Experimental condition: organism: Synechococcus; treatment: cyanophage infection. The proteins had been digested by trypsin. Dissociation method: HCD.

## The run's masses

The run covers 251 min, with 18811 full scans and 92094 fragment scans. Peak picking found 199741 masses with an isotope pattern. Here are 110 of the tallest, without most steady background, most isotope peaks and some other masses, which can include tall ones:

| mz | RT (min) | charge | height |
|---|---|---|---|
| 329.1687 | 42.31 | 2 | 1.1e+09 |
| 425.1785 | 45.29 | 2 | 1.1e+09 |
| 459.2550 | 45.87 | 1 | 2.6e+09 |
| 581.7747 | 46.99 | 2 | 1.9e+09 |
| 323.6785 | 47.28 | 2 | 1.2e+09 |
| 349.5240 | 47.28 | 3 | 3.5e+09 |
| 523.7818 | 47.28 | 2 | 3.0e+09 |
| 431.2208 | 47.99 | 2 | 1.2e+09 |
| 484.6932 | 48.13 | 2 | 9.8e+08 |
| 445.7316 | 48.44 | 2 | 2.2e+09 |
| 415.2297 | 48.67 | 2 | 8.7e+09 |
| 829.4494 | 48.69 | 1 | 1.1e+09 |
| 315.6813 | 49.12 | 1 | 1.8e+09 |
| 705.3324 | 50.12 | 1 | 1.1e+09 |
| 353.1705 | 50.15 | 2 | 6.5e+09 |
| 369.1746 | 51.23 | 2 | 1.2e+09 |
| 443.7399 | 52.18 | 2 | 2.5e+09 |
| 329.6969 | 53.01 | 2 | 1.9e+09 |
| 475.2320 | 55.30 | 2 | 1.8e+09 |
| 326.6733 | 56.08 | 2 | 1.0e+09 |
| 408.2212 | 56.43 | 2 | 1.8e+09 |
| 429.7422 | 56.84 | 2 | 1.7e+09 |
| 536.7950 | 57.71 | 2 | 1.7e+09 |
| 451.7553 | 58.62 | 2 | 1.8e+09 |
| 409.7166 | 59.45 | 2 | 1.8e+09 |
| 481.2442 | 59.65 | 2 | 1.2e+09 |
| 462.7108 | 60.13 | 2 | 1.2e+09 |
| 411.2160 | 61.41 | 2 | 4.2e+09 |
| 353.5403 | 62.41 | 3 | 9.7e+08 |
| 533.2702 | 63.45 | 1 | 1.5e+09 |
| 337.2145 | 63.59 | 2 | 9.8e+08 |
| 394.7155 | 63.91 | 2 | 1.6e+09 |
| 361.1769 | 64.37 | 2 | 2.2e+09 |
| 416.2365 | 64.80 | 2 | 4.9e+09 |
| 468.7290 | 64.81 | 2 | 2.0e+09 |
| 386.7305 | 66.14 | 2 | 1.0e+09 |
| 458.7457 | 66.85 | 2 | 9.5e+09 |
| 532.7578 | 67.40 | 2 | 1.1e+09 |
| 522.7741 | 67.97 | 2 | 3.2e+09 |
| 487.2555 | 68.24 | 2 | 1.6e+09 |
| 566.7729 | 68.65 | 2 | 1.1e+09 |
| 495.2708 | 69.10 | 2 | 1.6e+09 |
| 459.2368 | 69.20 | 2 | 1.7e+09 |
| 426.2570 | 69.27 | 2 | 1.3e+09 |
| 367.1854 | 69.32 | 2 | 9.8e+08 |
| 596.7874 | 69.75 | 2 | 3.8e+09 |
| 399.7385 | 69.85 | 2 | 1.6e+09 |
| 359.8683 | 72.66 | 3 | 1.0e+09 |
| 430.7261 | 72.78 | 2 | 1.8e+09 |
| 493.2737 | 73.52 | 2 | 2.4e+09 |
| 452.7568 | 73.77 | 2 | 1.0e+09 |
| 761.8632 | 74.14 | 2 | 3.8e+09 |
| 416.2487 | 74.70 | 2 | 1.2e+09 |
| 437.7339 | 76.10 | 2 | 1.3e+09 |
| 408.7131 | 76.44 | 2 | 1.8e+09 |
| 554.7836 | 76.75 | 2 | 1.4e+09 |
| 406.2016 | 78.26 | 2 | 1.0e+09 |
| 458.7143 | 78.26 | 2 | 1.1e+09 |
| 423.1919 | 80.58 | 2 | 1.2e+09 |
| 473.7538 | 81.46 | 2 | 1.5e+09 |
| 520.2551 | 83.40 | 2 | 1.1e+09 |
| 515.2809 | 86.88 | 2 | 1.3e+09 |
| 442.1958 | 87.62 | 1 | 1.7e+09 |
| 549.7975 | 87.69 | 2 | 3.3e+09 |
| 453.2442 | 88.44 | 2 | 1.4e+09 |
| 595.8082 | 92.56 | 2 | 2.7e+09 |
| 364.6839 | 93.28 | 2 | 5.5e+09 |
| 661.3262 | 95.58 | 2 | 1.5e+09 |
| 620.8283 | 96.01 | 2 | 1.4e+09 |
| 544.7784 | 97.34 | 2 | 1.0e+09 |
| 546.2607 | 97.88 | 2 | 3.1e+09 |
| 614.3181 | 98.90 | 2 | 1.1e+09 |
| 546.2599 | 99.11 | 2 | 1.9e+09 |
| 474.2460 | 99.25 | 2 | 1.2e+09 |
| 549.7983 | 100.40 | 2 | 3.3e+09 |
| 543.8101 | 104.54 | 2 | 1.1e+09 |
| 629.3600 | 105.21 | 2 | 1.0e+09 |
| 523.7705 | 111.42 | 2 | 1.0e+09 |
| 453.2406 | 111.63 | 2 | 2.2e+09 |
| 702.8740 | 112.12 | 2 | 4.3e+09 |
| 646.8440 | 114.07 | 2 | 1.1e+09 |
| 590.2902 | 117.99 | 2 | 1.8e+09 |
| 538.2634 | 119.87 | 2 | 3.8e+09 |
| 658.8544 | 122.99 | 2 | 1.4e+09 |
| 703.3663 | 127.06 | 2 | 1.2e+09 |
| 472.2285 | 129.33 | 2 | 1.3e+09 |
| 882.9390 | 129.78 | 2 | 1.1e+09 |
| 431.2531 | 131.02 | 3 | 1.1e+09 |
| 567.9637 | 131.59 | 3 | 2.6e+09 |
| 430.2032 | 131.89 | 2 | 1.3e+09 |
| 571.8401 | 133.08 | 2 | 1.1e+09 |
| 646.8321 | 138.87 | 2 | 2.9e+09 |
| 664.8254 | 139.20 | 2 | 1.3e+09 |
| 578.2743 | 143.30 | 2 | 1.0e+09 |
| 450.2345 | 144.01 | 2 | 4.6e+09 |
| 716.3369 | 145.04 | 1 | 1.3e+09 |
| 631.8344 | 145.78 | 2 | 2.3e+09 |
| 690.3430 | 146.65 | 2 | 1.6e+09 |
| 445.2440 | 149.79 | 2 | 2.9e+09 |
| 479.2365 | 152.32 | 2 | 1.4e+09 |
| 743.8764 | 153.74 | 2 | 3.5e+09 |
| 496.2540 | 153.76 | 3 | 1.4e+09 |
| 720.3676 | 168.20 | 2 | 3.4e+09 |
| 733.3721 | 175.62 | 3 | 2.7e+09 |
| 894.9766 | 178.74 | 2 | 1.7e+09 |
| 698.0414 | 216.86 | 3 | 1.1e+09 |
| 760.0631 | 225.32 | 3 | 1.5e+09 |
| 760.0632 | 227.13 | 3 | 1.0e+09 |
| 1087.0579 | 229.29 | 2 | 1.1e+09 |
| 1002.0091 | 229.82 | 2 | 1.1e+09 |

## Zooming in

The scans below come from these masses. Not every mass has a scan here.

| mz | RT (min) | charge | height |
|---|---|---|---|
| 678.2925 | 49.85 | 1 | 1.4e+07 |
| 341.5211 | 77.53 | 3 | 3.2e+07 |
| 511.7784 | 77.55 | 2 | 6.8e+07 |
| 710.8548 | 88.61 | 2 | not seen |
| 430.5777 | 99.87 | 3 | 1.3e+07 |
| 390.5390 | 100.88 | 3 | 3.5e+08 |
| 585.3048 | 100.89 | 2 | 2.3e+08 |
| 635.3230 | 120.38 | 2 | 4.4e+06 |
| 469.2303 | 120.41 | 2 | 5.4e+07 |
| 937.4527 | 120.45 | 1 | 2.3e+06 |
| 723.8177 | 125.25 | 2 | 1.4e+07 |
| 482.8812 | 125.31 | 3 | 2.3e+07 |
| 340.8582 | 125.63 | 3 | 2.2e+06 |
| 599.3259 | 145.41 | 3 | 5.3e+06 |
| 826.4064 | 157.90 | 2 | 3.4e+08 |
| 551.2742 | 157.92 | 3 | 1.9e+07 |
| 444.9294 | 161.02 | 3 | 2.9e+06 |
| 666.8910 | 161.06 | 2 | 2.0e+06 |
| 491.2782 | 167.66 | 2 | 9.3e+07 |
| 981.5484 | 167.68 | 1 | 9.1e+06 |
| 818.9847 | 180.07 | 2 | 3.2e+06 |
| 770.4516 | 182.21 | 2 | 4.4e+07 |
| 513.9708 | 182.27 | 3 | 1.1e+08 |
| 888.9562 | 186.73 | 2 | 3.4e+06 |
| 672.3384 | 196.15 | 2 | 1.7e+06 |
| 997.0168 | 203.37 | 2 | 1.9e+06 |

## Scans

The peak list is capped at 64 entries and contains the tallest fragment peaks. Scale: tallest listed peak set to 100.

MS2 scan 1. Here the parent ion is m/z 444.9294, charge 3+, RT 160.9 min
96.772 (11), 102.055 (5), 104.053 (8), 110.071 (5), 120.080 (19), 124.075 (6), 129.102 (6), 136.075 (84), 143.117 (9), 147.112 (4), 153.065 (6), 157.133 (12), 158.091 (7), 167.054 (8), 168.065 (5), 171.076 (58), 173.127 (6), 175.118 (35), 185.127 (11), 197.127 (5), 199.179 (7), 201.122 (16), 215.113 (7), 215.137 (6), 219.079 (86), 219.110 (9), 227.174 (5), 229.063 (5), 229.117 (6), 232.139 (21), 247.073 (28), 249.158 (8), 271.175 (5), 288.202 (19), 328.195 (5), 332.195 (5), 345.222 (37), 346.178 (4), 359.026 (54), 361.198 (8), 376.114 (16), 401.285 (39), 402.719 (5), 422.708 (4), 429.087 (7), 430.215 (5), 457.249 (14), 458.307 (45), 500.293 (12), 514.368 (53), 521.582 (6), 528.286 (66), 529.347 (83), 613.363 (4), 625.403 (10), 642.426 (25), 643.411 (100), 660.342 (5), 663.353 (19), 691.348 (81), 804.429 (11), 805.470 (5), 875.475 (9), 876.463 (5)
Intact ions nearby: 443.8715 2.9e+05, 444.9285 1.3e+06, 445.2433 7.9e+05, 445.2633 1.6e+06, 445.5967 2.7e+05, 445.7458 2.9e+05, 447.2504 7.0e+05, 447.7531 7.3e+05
Identified fragments: y1 +R (175.118), y2 +G (232.139), y3 +L (345.222), y4 +L (458.307), y5 +A (529.347), y6 +L (642.426), b5 (457.249), b6 +A (528.286), b7 +Y (691.348), b7²⁺ (346.178), b8 +L (804.429), b8²⁺ (402.719), b9 +A (875.475), y1-NH3 (158.091), y2-NH3 (215.113), y3-NH3 (328.195), y6-NH3 (625.403), a6 (500.293), a7 (663.353), internal-LA-CO (157.133), internal-LA (185.127), internal-LL-CO (199.179), internal-LL (227.174), imm(Y) (136.075)
Putative peptide: RAASAAYLALLGR (prob. 99%)

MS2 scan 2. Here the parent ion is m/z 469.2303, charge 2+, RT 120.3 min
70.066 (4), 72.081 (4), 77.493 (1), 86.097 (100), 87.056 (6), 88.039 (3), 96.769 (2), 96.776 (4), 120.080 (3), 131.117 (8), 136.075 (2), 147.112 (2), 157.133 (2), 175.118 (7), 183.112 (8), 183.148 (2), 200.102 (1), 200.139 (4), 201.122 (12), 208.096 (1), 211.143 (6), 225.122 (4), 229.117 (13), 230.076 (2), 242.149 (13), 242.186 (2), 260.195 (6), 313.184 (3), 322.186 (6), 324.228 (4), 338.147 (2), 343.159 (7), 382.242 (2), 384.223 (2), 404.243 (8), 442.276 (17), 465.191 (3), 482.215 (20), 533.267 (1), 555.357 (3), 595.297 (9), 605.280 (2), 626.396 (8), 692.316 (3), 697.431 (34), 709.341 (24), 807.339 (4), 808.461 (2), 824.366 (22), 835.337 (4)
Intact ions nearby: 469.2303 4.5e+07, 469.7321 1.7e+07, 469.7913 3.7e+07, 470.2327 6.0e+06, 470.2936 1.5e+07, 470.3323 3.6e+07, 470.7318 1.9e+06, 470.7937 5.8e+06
Identified fragments: y1 +R (175.118), y2 +F (322.186), y3 +C[+57.0215] (482.215), y4 +I (595.297), y5 +N (709.341), y6 +D (824.366), b2 +LD (229.117), b3 +N (343.159), y3-NH3 (465.191), y5-NH3 (692.316), y6-NH3 (807.339), a2 (201.122), internal-DN (230.076), imm(L/I) (86.097), imm(N) (87.056), imm(D) (88.039), imm(F) (120.080)
Putative peptide: LDNIC[+57.0215]FR (prob. 99%)

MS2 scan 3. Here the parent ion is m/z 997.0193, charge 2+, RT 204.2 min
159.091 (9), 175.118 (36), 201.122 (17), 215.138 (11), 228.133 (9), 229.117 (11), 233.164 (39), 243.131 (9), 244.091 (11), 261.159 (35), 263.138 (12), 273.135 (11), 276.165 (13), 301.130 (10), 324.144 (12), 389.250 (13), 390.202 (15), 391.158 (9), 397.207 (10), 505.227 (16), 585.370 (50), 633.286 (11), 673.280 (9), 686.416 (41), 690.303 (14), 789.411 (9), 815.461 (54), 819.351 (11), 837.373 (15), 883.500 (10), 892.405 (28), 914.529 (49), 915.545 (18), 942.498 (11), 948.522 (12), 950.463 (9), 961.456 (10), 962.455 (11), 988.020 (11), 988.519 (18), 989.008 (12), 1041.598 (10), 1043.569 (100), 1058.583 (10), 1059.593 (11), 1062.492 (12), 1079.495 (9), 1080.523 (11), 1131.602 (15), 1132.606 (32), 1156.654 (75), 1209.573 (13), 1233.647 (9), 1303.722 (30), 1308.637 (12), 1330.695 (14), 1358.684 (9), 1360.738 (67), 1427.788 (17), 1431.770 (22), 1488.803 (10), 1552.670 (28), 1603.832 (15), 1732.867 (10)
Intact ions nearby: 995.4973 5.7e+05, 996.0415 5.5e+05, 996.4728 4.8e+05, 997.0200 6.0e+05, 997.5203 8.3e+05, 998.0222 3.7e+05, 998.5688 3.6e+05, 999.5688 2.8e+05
Identified fragments: y1 +R (175.118), y2 +T (276.165), y3 +L (389.250), y5 +PV (585.370), y6 +T (686.416), y7 +E (815.461), y8 +V (914.529), y9 +E (1043.569), y10 +I (1156.654), y11 +F (1303.722), y12 +G (1360.738), b6 (633.286), b7 +G (690.303), b8 +F (837.373), b9 +I (950.463), b10 +E (1079.495), parent-H2O²⁺ (988.020), internal-EV-CO (201.122), internal-LT (215.138), internal-EV (229.117), internal-FL-CO (233.164), internal-LE (243.131), internal-GEG (244.091), internal-FL (261.159), internal-FLE (390.202), internal-GEGF (391.158), parent-H2O²⁺ M+1 (988.519)
Putative peptide: GFLEGEGFIEVETPVLTR (prob. 99%)

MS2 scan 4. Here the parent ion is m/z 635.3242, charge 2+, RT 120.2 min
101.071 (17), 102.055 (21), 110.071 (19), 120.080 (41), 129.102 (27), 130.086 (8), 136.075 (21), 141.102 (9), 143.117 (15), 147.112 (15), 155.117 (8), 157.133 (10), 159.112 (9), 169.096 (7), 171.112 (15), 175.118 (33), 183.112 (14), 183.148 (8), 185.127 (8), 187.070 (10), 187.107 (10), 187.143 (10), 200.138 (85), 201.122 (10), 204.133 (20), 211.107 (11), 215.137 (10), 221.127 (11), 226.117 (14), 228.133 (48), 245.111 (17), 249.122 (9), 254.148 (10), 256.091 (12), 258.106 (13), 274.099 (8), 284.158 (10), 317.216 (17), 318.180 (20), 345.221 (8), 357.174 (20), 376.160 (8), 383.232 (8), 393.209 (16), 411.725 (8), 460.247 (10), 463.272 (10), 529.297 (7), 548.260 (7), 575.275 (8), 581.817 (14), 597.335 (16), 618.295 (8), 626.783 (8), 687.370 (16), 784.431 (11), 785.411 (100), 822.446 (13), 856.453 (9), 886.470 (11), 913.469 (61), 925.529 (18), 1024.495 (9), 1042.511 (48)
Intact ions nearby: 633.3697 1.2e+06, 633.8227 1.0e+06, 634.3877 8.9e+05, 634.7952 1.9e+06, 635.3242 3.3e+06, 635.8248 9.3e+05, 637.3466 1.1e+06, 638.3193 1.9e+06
Identified fragments: y1 +R (175.118), y3 +AV (345.221), y4 +D (460.247), y5 +D (575.275), y7 +PI (785.411), y7²⁺ (393.209), y8 +A (856.453), y9 +G (913.469), y10 +E (1042.511), b2 +NL (228.133), b3 +E (357.174), y10-H2O (1024.495), b2-NH3 (211.107), a2 (200.138), internal-AP-CO (141.102), internal-AV-CO (143.117), internal-AP (169.096), internal-AV (171.112), internal-EG (187.070), internal-GAP (226.117), internal-EGA (258.106), imm(E) (102.055)
Putative peptide: NLEGAPIDDAVR (prob. 99%)

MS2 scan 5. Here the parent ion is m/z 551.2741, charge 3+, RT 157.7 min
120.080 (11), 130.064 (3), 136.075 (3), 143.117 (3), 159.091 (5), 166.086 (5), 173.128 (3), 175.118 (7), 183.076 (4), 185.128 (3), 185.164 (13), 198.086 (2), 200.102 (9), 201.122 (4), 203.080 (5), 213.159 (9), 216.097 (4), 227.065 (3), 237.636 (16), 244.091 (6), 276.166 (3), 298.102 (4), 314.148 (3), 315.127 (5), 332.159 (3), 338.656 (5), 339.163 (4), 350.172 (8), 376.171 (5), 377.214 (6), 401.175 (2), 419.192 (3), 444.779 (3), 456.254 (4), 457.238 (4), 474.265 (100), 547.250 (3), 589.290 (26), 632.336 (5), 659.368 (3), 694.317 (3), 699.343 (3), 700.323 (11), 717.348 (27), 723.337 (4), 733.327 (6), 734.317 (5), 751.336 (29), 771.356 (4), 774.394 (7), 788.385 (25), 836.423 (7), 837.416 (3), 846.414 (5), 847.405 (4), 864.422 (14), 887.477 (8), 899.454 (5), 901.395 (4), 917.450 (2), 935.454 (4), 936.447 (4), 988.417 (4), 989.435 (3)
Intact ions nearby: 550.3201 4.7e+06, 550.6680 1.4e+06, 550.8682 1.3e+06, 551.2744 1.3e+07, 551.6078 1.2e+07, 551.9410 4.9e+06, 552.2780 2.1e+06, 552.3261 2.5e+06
Identified fragments: y1 +R (175.118), y2 +T (276.166), y3 +T (377.214), y4 +P (474.265), y4²⁺ (237.636), y5 +D (589.290), y6 +Q (717.348), y7 +A (788.385), b3 +FPS (332.159), b6 +FSQ (694.317), b7 +G (751.336), b8 +L (864.422), b9 +A (935.454), y4-H2O (456.254), y4-NH3 (457.238), y6-H2O (699.343), y6-NH3 (700.323), y6-H2O²⁺ (350.172), y7-NH3 (771.356), b3-H2O (314.148), b7-H2O (733.327), b7-NH3 (734.317), b8-H2O (846.414), b9-H2O (917.450), a8 (836.423), internal-LA (185.128), internal-SQ-H2O (198.086), internal-AQ (200.102), internal-SQ (216.097), internal-QD (244.091), internal-AQD (315.127), internal-PSFS (419.192), internal-PSFSQ (547.250), imm(F) (120.080)
Putative peptide: FPSFSQGLAQDPTTR (prob. 99%)

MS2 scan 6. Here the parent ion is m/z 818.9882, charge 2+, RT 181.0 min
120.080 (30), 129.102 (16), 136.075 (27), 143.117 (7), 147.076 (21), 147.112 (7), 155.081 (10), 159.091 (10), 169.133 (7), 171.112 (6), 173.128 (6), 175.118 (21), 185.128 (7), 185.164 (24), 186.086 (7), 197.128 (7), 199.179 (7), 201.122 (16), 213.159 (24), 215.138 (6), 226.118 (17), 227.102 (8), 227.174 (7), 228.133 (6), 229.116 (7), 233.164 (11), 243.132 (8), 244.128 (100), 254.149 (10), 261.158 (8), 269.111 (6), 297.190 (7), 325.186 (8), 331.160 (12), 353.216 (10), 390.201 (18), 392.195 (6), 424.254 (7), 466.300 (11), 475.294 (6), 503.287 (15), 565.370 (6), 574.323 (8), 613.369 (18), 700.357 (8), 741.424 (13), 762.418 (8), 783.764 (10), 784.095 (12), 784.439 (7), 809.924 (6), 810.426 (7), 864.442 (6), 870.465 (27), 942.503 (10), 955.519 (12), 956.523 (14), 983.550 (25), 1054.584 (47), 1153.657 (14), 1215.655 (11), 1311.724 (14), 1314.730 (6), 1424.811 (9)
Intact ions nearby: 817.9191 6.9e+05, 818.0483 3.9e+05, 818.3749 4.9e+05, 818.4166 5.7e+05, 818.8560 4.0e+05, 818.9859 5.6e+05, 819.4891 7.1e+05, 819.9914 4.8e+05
Identified fragments: -
Putative peptide: not identified

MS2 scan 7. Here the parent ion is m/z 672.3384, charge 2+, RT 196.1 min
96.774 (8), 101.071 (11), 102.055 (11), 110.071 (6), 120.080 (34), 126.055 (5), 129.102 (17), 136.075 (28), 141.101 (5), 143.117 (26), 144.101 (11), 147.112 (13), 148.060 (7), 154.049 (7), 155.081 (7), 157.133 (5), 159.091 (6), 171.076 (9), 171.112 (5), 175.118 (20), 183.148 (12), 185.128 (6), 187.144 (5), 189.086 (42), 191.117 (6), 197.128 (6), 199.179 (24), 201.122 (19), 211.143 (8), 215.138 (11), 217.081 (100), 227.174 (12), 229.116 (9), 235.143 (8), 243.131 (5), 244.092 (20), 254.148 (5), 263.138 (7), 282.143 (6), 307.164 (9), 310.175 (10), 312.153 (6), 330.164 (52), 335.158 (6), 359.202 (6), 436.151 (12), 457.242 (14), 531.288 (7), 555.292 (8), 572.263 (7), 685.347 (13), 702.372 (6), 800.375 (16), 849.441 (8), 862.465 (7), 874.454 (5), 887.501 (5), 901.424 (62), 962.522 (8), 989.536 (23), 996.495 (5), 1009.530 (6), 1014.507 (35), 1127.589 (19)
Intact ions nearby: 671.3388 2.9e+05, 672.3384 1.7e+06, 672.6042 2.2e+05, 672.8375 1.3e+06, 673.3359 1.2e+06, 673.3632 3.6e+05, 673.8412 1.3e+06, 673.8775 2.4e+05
Identified fragments: y1 +K (147.112), y2 +Y (310.175), y3 +F (457.242), y4 +D (572.263), y5 +L (685.347), y6 +D (800.375), y7 +T (901.424), y8 +L (1014.507), y9 +L (1127.589), b2 +SE (217.081), b3 +L (330.164), y1-H2O (129.102), y8-H2O (996.495), y9-H2O²⁺ (555.292), b3-H2O (312.153), a2 (189.086), internal-LT-CO (187.144), internal-LT-H2O (197.128), internal-LL-CO (199.179), internal-DL-CO (201.122), internal-LT (215.138), internal-LL (227.174), internal-DL (229.116), internal-EL (243.131), imm(E) (102.055), imm(F) (120.080), imm(Y) (136.075)
Putative peptide: SELLTDLDFYK (prob. 99%)

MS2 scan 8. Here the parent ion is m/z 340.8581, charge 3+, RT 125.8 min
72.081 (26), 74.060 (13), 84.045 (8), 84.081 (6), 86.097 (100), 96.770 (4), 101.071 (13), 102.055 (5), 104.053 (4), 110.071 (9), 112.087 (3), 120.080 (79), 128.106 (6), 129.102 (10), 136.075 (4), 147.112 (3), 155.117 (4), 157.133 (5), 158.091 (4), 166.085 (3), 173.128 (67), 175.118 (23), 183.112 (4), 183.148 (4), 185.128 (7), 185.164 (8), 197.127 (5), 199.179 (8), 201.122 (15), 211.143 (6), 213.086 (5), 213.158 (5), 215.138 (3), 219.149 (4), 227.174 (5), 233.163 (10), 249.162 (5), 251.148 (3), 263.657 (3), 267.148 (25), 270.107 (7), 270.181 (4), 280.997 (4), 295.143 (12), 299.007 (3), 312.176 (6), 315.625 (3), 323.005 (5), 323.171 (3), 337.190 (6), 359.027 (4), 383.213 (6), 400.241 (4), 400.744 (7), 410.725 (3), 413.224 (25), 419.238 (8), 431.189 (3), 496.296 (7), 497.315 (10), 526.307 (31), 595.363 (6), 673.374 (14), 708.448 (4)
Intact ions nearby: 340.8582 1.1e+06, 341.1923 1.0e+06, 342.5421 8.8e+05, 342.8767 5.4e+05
Identified fragments: y1 +R (175.118), y2 +H (312.176), y3 +T (413.224), y4 +I (526.307), y4²⁺ (263.657), y5 +F (673.374), y5²⁺ (337.190), y6²⁺ +F (410.725), b2 +TV (201.122), y1-NH3 (158.091), b2-H2O (183.112), a1 (74.060), a2 (173.128), internal-IT-H2O (197.127), internal-IT (215.138), internal-FF-CO (267.148), internal-FF (295.143), imm(V) (72.081), imm(L/I) (86.097), imm(H) (110.071), imm(R-NH3) (112.087), imm(F) (120.080)
Putative peptide: TVFFITHR (prob. 99%)

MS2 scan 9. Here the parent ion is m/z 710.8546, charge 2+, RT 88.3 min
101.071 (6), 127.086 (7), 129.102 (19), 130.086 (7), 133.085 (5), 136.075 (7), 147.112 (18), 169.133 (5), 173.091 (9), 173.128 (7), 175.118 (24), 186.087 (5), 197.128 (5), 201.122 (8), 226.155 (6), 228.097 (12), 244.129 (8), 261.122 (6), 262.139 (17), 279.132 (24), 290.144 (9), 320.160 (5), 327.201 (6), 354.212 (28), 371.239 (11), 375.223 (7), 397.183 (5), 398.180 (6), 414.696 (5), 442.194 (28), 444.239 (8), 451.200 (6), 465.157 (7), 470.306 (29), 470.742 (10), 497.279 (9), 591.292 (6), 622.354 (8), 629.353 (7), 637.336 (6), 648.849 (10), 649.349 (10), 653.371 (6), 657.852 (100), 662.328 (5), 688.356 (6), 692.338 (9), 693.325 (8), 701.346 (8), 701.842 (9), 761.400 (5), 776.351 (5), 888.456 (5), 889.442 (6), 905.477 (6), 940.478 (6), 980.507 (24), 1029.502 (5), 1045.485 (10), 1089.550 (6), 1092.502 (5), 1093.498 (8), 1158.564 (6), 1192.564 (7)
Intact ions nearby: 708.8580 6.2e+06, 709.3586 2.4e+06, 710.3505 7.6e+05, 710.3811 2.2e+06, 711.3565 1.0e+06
Identified fragments: -
Putative peptide: no peptide assigned

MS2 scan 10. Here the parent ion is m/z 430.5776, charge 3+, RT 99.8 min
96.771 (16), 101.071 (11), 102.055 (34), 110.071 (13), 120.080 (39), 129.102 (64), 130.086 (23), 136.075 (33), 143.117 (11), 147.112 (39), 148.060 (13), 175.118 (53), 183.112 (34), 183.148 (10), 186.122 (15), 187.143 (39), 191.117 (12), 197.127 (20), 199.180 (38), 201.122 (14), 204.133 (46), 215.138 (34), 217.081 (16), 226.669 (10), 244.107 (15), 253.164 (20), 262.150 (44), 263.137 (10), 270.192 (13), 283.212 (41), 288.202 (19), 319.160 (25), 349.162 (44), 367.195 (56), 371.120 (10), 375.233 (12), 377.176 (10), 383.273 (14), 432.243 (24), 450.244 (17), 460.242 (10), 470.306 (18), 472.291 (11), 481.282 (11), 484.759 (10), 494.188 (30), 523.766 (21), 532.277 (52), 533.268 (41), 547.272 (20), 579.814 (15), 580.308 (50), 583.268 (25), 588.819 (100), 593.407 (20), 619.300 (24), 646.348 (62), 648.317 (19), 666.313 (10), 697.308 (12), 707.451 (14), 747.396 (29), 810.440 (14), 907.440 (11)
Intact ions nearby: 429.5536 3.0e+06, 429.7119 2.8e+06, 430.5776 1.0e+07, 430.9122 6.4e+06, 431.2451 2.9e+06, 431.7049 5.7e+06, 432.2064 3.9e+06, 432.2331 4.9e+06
Identified fragments: y1 +K (147.112), y2 +G (204.133), y3 +Y (367.195), y5 +SE (583.268), y6 +N (697.308), y6²⁺ (349.162), y8 +PL (907.440), y9²⁺ +R (532.277), y10²⁺ +L (588.819), b3 +LLR (383.273), b5 +PL (593.407), b6 +N (707.451), y1-H2O (129.102), y1-NH3 (130.086), y2-H2O (186.122), y9-NH3²⁺ (523.766), y10-H2O²⁺ (579.814), y10-NH3²⁺ (580.308), b5-H2O²⁺ (288.202), a2 (199.180), internal-RPLN (481.282), internal-NSEY (494.188), imm(E) (102.055), imm(Y) (136.075)
Putative peptide: LLRPLNSEYGK (prob. 65%); alternatively ILRPLNSEYGK (prob. 30%)

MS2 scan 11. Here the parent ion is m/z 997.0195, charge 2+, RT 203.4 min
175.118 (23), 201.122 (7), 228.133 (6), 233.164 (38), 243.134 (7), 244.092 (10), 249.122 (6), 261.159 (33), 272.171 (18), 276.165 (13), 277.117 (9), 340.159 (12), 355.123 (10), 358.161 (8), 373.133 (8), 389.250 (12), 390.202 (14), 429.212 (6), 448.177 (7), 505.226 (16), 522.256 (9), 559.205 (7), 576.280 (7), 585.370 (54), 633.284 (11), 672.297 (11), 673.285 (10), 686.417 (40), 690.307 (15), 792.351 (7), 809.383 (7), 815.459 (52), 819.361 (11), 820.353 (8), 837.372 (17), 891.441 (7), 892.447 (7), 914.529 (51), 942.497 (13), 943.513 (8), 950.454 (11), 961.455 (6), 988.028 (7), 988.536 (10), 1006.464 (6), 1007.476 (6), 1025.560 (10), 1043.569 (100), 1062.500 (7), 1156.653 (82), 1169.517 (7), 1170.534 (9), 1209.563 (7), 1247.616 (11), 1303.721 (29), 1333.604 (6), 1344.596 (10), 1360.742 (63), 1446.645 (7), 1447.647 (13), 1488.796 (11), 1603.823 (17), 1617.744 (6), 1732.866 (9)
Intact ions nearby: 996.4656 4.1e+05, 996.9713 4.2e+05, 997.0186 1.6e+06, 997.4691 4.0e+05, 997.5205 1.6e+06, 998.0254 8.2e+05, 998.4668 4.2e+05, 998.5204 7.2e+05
The same precursor as scan 3. Recurring here: scan 3's y5, y6, y7, y8, y9, y10, y11 and y12.
Identified fragments: y1 +R (175.118), y2 +T (276.165), y3 +L (389.250), y5 +PV (585.370), y6 +T (686.417), y7 +E (815.459), y8 +V (914.529), y9 +E (1043.569), y10 +I (1156.653), y11 +F (1303.721), y12 +G (1360.742), b6 (633.284), b7 +G (690.307), b8 +F (837.372), b9 +I (950.454), y9-H2O (1025.560), b4-H2O (429.212), b7-H2O (672.297), b8-H2O (819.361), a8 (809.383), internal-FL-CO (233.164), internal-LE (243.134), internal-GEG (244.092), internal-FL (261.159), internal-EVE (358.161), internal-EGEG (373.133), internal-FLE (390.202)
Putative peptide: GFLEGEGFIEVETPVLTR (prob. 99%)

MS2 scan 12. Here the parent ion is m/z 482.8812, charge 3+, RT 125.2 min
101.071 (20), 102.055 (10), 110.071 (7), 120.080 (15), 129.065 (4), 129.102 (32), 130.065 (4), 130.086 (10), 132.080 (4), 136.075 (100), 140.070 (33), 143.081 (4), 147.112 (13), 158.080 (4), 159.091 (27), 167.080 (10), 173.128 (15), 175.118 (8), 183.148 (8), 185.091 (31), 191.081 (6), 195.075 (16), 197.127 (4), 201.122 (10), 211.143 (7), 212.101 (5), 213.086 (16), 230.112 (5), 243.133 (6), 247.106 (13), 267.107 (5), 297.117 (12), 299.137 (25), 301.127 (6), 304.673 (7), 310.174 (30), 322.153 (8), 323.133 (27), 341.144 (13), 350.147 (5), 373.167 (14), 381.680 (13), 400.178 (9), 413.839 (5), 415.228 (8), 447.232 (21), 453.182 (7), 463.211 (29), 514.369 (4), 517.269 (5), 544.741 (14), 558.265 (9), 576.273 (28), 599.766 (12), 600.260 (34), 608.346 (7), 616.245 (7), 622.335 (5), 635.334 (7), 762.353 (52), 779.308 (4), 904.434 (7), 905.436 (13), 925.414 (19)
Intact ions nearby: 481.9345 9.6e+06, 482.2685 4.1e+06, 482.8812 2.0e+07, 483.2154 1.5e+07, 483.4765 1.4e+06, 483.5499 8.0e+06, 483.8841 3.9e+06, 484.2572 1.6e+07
Identified fragments: y1 +K (147.112), y2 +Y (310.174), y3 +H (447.232), y4 +E (576.273), y5 +W (762.353), y5²⁺ (381.680), y6 +Y (925.414), y6²⁺ (463.211), y7²⁺ +Y (544.741), y1-H2O (129.102), y1-NH3 (130.086), y4-H2O (558.265), y5-NH3²⁺ (373.167), y8-H2O²⁺ (599.766), y8-NH3²⁺ (600.260), b2-H2O (213.086), b3-H2O (341.144), a1 (102.055), internal-TQ-H2O (212.101), internal-TQ (230.112), internal-EH (267.107), internal-HY (301.127), internal-YW-CO (322.153), internal-YW (350.147), internal-WEH (453.182), internal-YWEH (616.245), imm(Q) (101.071), imm(H) (110.071), imm(Y) (136.075), imm(W) (159.091)
Putative peptide: ETQYYWEHYK (prob. 99%)

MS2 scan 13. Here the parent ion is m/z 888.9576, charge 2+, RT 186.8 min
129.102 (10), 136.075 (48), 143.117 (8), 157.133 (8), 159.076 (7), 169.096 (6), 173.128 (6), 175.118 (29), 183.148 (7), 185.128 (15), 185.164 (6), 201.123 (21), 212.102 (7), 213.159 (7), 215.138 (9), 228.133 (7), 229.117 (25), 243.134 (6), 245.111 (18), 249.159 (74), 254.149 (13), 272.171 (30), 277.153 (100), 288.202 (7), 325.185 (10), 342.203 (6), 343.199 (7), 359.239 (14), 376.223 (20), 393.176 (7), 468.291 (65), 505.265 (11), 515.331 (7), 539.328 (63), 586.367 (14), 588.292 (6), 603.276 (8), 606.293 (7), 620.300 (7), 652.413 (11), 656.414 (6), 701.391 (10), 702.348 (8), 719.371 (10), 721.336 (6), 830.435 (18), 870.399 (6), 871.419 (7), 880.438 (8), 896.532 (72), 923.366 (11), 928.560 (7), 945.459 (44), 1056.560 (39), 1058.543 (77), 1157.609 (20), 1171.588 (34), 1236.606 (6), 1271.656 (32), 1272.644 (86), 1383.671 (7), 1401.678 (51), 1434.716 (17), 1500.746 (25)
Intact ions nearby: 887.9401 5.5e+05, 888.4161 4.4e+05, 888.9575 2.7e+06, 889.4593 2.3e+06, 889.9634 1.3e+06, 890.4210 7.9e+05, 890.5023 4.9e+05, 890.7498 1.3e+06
Identified fragments: y1 +R (175.118), y2 +P (272.171), y4 +PV (468.291), y5 +A (539.328), y6 +L (652.413), y8 +PF (896.532), y9 +C[+57.0215] (1056.560), y10 +D (1171.588), y11 +T (1272.644), y12 +E (1401.678), y13 +V (1500.746), b2 +YL (277.153), b3 +V (376.223), b4 +E (505.265), b6 +TD (721.336), y12-H2O (1383.671), a2 (249.159), parent-NH3²⁺ (880.438), internal-LA-CO (157.133), internal-AP (169.096), internal-LA (185.128), internal-LV-CO (185.164), internal-VE-CO (201.123), internal-LV (213.159), internal-VE (229.117), internal-LVE (342.203), imm(Y) (136.075)
Putative peptide: YLVETDC[+57.0215]PFLAPVPR (prob. 90%)

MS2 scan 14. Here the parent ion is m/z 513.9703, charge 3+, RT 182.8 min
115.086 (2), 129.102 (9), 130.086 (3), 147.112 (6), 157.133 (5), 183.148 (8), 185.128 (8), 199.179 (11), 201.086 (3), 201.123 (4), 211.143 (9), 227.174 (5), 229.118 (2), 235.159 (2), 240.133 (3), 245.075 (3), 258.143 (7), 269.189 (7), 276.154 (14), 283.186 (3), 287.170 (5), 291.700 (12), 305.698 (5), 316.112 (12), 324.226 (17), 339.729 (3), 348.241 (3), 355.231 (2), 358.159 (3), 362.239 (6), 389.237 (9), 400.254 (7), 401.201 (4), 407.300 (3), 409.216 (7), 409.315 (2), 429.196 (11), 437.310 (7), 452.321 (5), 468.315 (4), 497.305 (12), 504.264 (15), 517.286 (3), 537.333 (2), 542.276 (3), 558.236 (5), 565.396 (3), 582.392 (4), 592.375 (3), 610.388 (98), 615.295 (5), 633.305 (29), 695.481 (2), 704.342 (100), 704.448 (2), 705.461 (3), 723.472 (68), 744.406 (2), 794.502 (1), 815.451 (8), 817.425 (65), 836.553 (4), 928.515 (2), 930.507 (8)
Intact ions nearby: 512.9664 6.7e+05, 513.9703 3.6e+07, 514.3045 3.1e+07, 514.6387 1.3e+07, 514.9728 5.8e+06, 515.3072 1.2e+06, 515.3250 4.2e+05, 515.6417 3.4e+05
Identified fragments: y1 +K (147.112), y2 +E (276.154), y3 +I (389.237), y4 +D (504.264), y5 +E (633.305), y6 +A (704.342), y7 +I (817.425), y7²⁺ (409.216), y8 +I (930.507), b3 +TGK (287.170), b5 +PL (497.305), b6 +L (610.388), b6²⁺ (305.698), b7 +I (723.472), b7²⁺ (362.239), b8 +I (836.553), y1-H2O (129.102), y1-NH3 (130.086), y2-H2O (258.143), y5-H2O (615.295), b6-H2O (592.375), b7-H2O (705.461), a6 (582.392), a7 (695.481), internal-IA-CO (157.133), internal-PL-CO (183.148), internal-IA (185.128), internal-LL-CO (199.179), internal-AE (201.086), internal-DI-CO (201.123), internal-PL (211.143), internal-LL (227.174), internal-DI (229.118), internal-ED (245.075), internal-AED (316.112), internal-PLL (324.226), internal-EDI (358.159), internal-IAED (429.196), internal-PLLI (437.310), internal-KPLL (452.321)
Putative peptide: TGKPLLIIAEDIEK (prob. 99%)

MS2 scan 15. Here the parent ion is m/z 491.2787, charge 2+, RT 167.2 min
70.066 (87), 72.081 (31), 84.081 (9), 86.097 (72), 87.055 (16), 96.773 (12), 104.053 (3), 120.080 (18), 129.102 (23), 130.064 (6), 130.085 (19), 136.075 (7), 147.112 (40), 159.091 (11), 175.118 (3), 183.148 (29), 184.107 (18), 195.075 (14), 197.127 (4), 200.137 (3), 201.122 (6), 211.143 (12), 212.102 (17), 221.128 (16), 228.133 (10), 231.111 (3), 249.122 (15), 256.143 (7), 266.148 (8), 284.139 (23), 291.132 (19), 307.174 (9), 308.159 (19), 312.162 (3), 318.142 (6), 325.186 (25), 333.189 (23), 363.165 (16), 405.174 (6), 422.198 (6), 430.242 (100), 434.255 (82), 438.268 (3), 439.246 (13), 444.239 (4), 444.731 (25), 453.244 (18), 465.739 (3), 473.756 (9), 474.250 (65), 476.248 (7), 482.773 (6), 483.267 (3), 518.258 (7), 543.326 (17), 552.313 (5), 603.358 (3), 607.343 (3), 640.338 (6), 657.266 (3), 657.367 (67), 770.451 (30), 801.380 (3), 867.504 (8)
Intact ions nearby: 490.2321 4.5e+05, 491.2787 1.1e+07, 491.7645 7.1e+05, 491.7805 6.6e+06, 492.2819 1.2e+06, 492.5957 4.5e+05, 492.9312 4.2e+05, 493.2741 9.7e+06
Identified fragments: y1 +K (147.112), y2 +W (333.189), y3 +P (430.242), y4 +L (543.326), y5 +N (657.367), y6 +L (770.451), y7 +P (867.504), y7²⁺ (434.255), b2 +NP (212.102), b3 +L (325.186), b5 +NL (552.313), y1-H2O (129.102), y1-NH3 (130.085), y5-NH3 (640.338), b2-NH3 (195.075), b3-H2O (307.174), b3-NH3 (308.159), b4-NH3 (422.198), a1 (87.055), a2 (184.107), internal-PL-CO (183.148), internal-LN-CO (200.137), internal-PL (211.143), internal-LN (228.133), internal-PW-CO (256.143), internal-PW (284.139), internal-PLNL (438.268), imm(P) (70.066), imm(K-NH3) (84.081), imm(L/I) (86.097), imm(W) (159.091)
Putative peptide: NPLNLPWK (prob. 99%)

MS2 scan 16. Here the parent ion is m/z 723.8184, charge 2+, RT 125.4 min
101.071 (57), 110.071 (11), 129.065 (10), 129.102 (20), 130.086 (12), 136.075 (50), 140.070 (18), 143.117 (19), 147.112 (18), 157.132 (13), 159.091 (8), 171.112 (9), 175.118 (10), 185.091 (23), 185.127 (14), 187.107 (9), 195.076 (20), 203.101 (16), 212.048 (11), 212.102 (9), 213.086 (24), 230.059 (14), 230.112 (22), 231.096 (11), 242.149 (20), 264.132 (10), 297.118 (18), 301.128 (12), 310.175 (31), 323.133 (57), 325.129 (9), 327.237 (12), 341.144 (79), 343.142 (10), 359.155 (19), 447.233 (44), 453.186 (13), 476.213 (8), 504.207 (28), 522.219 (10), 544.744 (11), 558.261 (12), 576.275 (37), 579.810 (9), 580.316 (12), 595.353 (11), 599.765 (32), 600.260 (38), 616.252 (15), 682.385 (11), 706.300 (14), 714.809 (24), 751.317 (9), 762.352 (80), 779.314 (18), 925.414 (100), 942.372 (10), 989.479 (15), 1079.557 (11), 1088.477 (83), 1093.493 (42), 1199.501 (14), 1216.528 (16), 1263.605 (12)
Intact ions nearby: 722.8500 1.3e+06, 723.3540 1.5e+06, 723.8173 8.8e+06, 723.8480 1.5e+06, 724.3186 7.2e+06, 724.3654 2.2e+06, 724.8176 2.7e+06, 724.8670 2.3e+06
Same neutral mass as scan 12, at another charge and at about the same time. Recurring here: that scan's y1, y2, y3, y4, y5, y6 and y7²⁺.
Identified fragments: y1 +K (147.112), y2 +Y (310.175), y3 +H (447.233), y4 +E (576.275), y5 +W (762.352), y6 +Y (925.414), y7 +Y (1088.477), y7²⁺ (544.744), y8 +Q (1216.528), b2 +ET (231.096), b3 +Q (359.155), b4 +Y (522.219), y1-H2O (129.102), y1-NH3 (130.086), y4-H2O (558.261), y8-NH3 (1199.501), y8-H2O²⁺ (599.765), y8-NH3²⁺ (600.260), b2-H2O (213.086), b3-H2O (341.144), b4-H2O (504.207), a2 (203.101), parent-H2O²⁺ (714.809), internal-TQ-H2O (212.102), internal-TQ (230.112), internal-HY (301.128), internal-WEH (453.186), internal-YWEH (616.252), imm(Q) (101.071), imm(H) (110.071), imm(Y) (136.075), imm(W) (159.091)
Putative peptide: ETQYYWEHYK (prob. 99%)

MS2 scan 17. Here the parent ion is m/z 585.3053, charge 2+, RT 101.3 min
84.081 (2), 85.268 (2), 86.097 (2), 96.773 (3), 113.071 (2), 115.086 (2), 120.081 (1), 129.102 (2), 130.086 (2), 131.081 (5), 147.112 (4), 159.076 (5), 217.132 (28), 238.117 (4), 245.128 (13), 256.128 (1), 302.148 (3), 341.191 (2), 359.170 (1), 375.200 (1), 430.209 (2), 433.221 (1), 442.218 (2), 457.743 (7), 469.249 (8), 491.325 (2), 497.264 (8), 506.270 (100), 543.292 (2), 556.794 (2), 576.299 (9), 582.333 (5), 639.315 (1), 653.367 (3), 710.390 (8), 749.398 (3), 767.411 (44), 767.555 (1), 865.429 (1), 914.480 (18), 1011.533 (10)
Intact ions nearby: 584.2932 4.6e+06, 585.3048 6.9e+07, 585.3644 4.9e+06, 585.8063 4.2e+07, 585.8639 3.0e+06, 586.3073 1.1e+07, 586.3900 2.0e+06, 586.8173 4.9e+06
Identified fragments: y1 +K (147.112), y3 +GH (341.191), y5 +GA (469.249), y6 +L (582.333), y7 +A (653.367), y8 +G (710.390), y9 +G (767.411), y10 +F (914.480), y10²⁺ (457.743), y11 +P (1011.533), y11²⁺ (506.270), y12²⁺ +T (556.794), b2 +GT (159.076), b3 +P (256.128), y1-H2O (129.102), y1-NH3 (130.086), b3-H2O (238.117), a2 (131.081), parent-H2O²⁺ (576.299), internal-PF-CO (217.132), internal-PF (245.128), internal-PFG (302.148), internal-PFGG (359.170), internal-PFGGA (430.209), internal-PFGGAL (543.292), imm(K-NH3) (84.081), imm(L/I) (86.097), imm(F) (120.081)
Putative peptide: GTPFGGALGAGHK (prob. 99%)

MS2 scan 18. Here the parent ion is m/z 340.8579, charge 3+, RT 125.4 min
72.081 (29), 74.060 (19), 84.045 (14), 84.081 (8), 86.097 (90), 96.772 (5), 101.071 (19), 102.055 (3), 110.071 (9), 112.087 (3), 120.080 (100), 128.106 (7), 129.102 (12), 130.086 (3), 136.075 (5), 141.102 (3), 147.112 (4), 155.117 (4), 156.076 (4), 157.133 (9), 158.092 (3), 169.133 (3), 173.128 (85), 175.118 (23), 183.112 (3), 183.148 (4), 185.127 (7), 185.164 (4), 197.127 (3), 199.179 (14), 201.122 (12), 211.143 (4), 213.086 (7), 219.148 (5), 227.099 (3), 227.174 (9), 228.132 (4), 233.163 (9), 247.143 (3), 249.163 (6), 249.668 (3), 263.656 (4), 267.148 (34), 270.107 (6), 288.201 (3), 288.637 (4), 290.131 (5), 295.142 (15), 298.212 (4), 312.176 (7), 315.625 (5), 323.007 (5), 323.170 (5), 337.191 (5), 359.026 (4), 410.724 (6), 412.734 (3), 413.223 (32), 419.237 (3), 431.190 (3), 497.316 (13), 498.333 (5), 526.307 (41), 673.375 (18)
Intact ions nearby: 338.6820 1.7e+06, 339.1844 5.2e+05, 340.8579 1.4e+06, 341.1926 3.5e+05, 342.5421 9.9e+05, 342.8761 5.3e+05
The same precursor as scan 8 and at about the same time. Shared peaks include scan 8's y1, y2, y3, y4, y4²⁺, y5, y5²⁺ and y6²⁺.
Identified fragments: y1 +R (175.118), y2 +H (312.176), y3 +T (413.223), y4 +I (526.307), y4²⁺ (263.656), y5 +F (673.375), y5²⁺ (337.191), y6²⁺ +F (410.724), b2 +TV (201.122), y1-NH3 (158.092), b2-H2O (183.112), a1 (74.060), a2 (173.128), internal-VF-CO (219.148), internal-VF (247.143), internal-FF-CO (267.148), internal-FF (295.142), imm(V) (72.081), imm(L/I) (86.097), imm(H) (110.071), imm(R-NH3) (112.087), imm(F) (120.080)
Putative peptide: TVFFITHR (prob. 99%)

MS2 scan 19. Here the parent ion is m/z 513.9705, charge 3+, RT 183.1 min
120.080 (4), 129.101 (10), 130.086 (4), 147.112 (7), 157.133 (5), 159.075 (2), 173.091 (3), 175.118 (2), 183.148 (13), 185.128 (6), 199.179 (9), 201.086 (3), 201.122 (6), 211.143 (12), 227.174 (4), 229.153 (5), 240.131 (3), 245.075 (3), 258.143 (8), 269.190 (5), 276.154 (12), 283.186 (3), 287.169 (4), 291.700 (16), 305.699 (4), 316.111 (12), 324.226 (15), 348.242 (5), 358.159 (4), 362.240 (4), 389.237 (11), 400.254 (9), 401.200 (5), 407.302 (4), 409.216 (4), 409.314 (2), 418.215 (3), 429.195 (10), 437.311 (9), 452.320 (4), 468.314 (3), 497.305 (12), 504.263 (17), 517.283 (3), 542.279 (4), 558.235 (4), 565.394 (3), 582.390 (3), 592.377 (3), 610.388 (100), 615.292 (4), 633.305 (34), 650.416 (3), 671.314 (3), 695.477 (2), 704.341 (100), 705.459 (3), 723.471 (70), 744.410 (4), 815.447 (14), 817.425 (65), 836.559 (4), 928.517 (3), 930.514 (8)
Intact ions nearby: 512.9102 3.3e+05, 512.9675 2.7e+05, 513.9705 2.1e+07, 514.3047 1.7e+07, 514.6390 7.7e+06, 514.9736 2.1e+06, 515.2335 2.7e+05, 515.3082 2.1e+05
Same precursor as scan 14 and at about the same time. Shared peaks include scan 14's y2, y3, y4, y5, y6, y7, y7²⁺ and y8.
Identified fragments: y1 +K (147.112), y2 +E (276.154), y3 +I (389.237), y4 +D (504.263), y5 +E (633.305), y6 +A (704.341), y7 +I (817.425), y7²⁺ (409.216), y8 +I (930.514), b2 +TG (159.075), b3 +K (287.169), b5 +PL (497.305), b6 +L (610.388), b6²⁺ (305.699), b7 +I (723.471), b7²⁺ (362.240), b8 +I (836.559), y1-H2O (129.101), y1-NH3 (130.086), y2-H2O (258.143), y5-H2O (615.292), b6-H2O (592.377), b7-H2O (705.459), a6 (582.390), a7 (695.477), internal-IA-CO (157.133), internal-AE-CO (173.091), internal-PL-CO (183.148), internal-IA (185.128), internal-LL-CO (199.179), internal-AE (201.086), internal-PL (211.143), internal-LL (227.174), internal-ED (245.075), internal-AED (316.111), internal-PLL (324.226), internal-EDI (358.159), internal-IAED (429.195), internal-PLLI (437.311), internal-KPLL (452.320)
Putative peptide: TGKPLLIIAEDIEK (prob. 99%)

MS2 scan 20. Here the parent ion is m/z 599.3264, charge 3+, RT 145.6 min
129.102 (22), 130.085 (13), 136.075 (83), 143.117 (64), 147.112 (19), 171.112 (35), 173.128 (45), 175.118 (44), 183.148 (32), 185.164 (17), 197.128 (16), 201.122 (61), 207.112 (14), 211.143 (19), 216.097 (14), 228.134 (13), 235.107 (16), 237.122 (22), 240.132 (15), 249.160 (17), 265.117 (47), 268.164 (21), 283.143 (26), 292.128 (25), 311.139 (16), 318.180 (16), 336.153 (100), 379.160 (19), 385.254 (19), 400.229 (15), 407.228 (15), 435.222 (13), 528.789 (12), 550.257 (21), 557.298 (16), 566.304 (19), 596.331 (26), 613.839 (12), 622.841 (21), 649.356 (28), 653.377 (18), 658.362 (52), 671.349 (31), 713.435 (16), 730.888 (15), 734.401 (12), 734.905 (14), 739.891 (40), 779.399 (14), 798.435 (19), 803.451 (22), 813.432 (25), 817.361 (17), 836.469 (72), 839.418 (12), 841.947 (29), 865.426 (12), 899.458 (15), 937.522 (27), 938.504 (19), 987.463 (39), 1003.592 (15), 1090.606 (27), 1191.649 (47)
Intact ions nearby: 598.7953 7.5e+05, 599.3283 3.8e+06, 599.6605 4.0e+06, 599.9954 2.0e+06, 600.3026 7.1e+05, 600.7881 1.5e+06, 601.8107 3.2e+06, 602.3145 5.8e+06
Identified fragments: y1 +K (147.112), y7 (803.451), y10 +SSL (1090.606), y11 +T (1191.649), y11²⁺ (596.331), y13²⁺ +YI (734.401), y15²⁺ +GA (798.435), y16²⁺ +S (841.947), b2 +IS (201.122), y1-H2O (129.102), y1-NH3 (130.085), b3-H2O (240.132), a2 (173.128), internal-SGA (216.097), internal-GAY (292.128), internal-SGAY (379.160), imm(Y) (136.075), y13²⁺ M+1 (734.905)
Putative peptide: ISGAYITSSLAK[+57.0215]TEAVK (prob. 30%); alternatively ISGAYITSSLAKTE[+57.0215]AVK (prob. 5%)

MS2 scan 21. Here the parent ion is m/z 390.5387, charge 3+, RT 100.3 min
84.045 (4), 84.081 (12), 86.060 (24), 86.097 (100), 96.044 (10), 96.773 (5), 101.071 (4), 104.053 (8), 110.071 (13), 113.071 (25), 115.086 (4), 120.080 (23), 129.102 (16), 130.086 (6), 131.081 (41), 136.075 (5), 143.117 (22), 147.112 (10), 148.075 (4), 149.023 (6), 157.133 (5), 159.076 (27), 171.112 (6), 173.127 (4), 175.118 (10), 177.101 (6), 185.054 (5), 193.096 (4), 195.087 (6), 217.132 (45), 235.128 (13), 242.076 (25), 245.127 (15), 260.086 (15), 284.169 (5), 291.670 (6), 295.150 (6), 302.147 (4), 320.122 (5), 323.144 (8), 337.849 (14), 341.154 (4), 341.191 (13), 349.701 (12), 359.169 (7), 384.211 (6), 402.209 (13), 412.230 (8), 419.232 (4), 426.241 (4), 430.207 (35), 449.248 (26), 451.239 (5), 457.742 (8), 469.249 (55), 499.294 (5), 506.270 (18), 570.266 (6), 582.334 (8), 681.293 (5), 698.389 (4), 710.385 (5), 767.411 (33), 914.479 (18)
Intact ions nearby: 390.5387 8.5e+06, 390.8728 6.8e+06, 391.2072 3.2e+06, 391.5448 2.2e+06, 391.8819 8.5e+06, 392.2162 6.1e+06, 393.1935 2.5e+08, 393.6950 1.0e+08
Same neutral mass as scan 17, at another charge. The peaks in common include scan 17's y3, y5, y6, y8, y9, y10, y10²⁺ and y11²⁺.
Identified fragments: y1 +K (147.112), y2 +H (284.169), y3 +G (341.191), y4 +A (412.230), y5 +G (469.249), y5²⁺ (235.128), y6 +L (582.334), y6²⁺ (291.670), y8 +GA (710.385), y9 +G (767.411), y9²⁺ (384.211), y10 +F (914.479), y10²⁺ (457.742), y11²⁺ +P (506.270), y11³⁺ (337.849), b2 +GT (159.076), y1-H2O (129.102), y1-NH3 (130.086), b7-H2O (570.266), a2 (131.081), internal-LG-CO (143.117), internal-LG (171.112), internal-GH (195.087), internal-PF-CO (217.132), internal-PF (245.127), internal-PFG (302.147), internal-GAGH (323.144), internal-PFGG (359.169), internal-PFGGA (430.207), imm(K-NH3) (84.081), imm(L/I) (86.097), imm(H) (110.071), imm(F) (120.080)
Putative peptide: GTPFGGALGAGHK (prob. 99%)

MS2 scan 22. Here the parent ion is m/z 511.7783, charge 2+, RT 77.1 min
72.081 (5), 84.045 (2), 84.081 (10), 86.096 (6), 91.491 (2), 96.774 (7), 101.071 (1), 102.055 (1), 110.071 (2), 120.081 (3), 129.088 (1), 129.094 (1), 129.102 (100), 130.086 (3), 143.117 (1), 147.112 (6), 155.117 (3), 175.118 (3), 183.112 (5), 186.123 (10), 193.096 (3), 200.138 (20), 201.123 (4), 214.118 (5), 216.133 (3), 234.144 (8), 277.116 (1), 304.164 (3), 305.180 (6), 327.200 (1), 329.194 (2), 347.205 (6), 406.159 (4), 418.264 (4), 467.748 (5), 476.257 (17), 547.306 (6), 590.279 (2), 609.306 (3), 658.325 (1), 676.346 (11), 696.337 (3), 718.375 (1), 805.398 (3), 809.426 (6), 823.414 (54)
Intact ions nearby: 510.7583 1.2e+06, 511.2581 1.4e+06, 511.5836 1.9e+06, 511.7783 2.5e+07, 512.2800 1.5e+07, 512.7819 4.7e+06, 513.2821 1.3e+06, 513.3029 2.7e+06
Identified fragments: y1 +K (147.112), y2 +S (234.144), y3 +A (305.180), y4 +L (418.264), y5 +E (547.306), y6 +E (676.346), y7 +F (823.414), b2 +AK (200.138), b3 +F (347.205), b6 +EEL (718.375), y1-H2O (129.102), y1-NH3 (130.086), y2-H2O (216.133), y4-NH3²⁺ (201.123), y7-H2O (805.398), y8-NH3²⁺ (467.748), b2-NH3 (183.112), b3-H2O (329.194), internal-FE (277.116), internal-FEE (406.159), imm(E-H2O) (84.045), imm(K-NH3) (84.081), imm(L/I) (86.096), imm(E) (102.055), imm(F) (120.081)
Putative peptide: AKFEELASK (prob. 99%)

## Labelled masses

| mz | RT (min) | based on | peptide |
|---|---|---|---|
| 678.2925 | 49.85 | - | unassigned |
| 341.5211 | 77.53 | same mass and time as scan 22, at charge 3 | AKFEELASK |
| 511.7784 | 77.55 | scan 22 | AKFEELASK |
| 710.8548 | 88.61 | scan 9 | unassigned |
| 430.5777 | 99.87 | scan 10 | LLRPLNSEYGK (I or L uncertain) |
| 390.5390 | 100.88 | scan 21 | GTPFGGALGAGHK |
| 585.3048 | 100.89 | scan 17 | GTPFGGALGAGHK |
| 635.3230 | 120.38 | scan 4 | NLEGAPIDDAVR |
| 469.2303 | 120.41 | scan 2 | LDNIC[+57.0215]FR |
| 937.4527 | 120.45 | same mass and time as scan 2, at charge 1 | LDNIC[+57.0215]FR |
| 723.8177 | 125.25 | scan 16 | ETQYYWEHYK |
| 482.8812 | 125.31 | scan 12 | ETQYYWEHYK |
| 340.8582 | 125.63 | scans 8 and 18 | TVFFITHR |
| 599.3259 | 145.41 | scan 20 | ISGAYITSSLAK[+57.0215]TEAVK (only a guess) |
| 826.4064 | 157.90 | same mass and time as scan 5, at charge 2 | FPSFSQGLAQDPTTR |
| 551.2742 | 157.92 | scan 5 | FPSFSQGLAQDPTTR |
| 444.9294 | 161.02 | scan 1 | RAASAAYLALLGR |
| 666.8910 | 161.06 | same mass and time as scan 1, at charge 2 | RAASAAYLALLGR |
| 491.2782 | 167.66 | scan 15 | NPLNLPWK |
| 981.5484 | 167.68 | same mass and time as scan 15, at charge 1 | NPLNLPWK |
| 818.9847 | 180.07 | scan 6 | unassigned |
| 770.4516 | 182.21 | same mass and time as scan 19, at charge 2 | TGKPLLIIAEDIEK |
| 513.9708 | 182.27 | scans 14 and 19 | TGKPLLIIAEDIEK |
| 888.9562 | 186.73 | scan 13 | YLVETDC[+57.0215]PFLAPVPR |
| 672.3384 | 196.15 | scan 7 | SELLTDLDFYK |
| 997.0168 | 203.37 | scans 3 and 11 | GFLEGEGFIEVETPVLTR |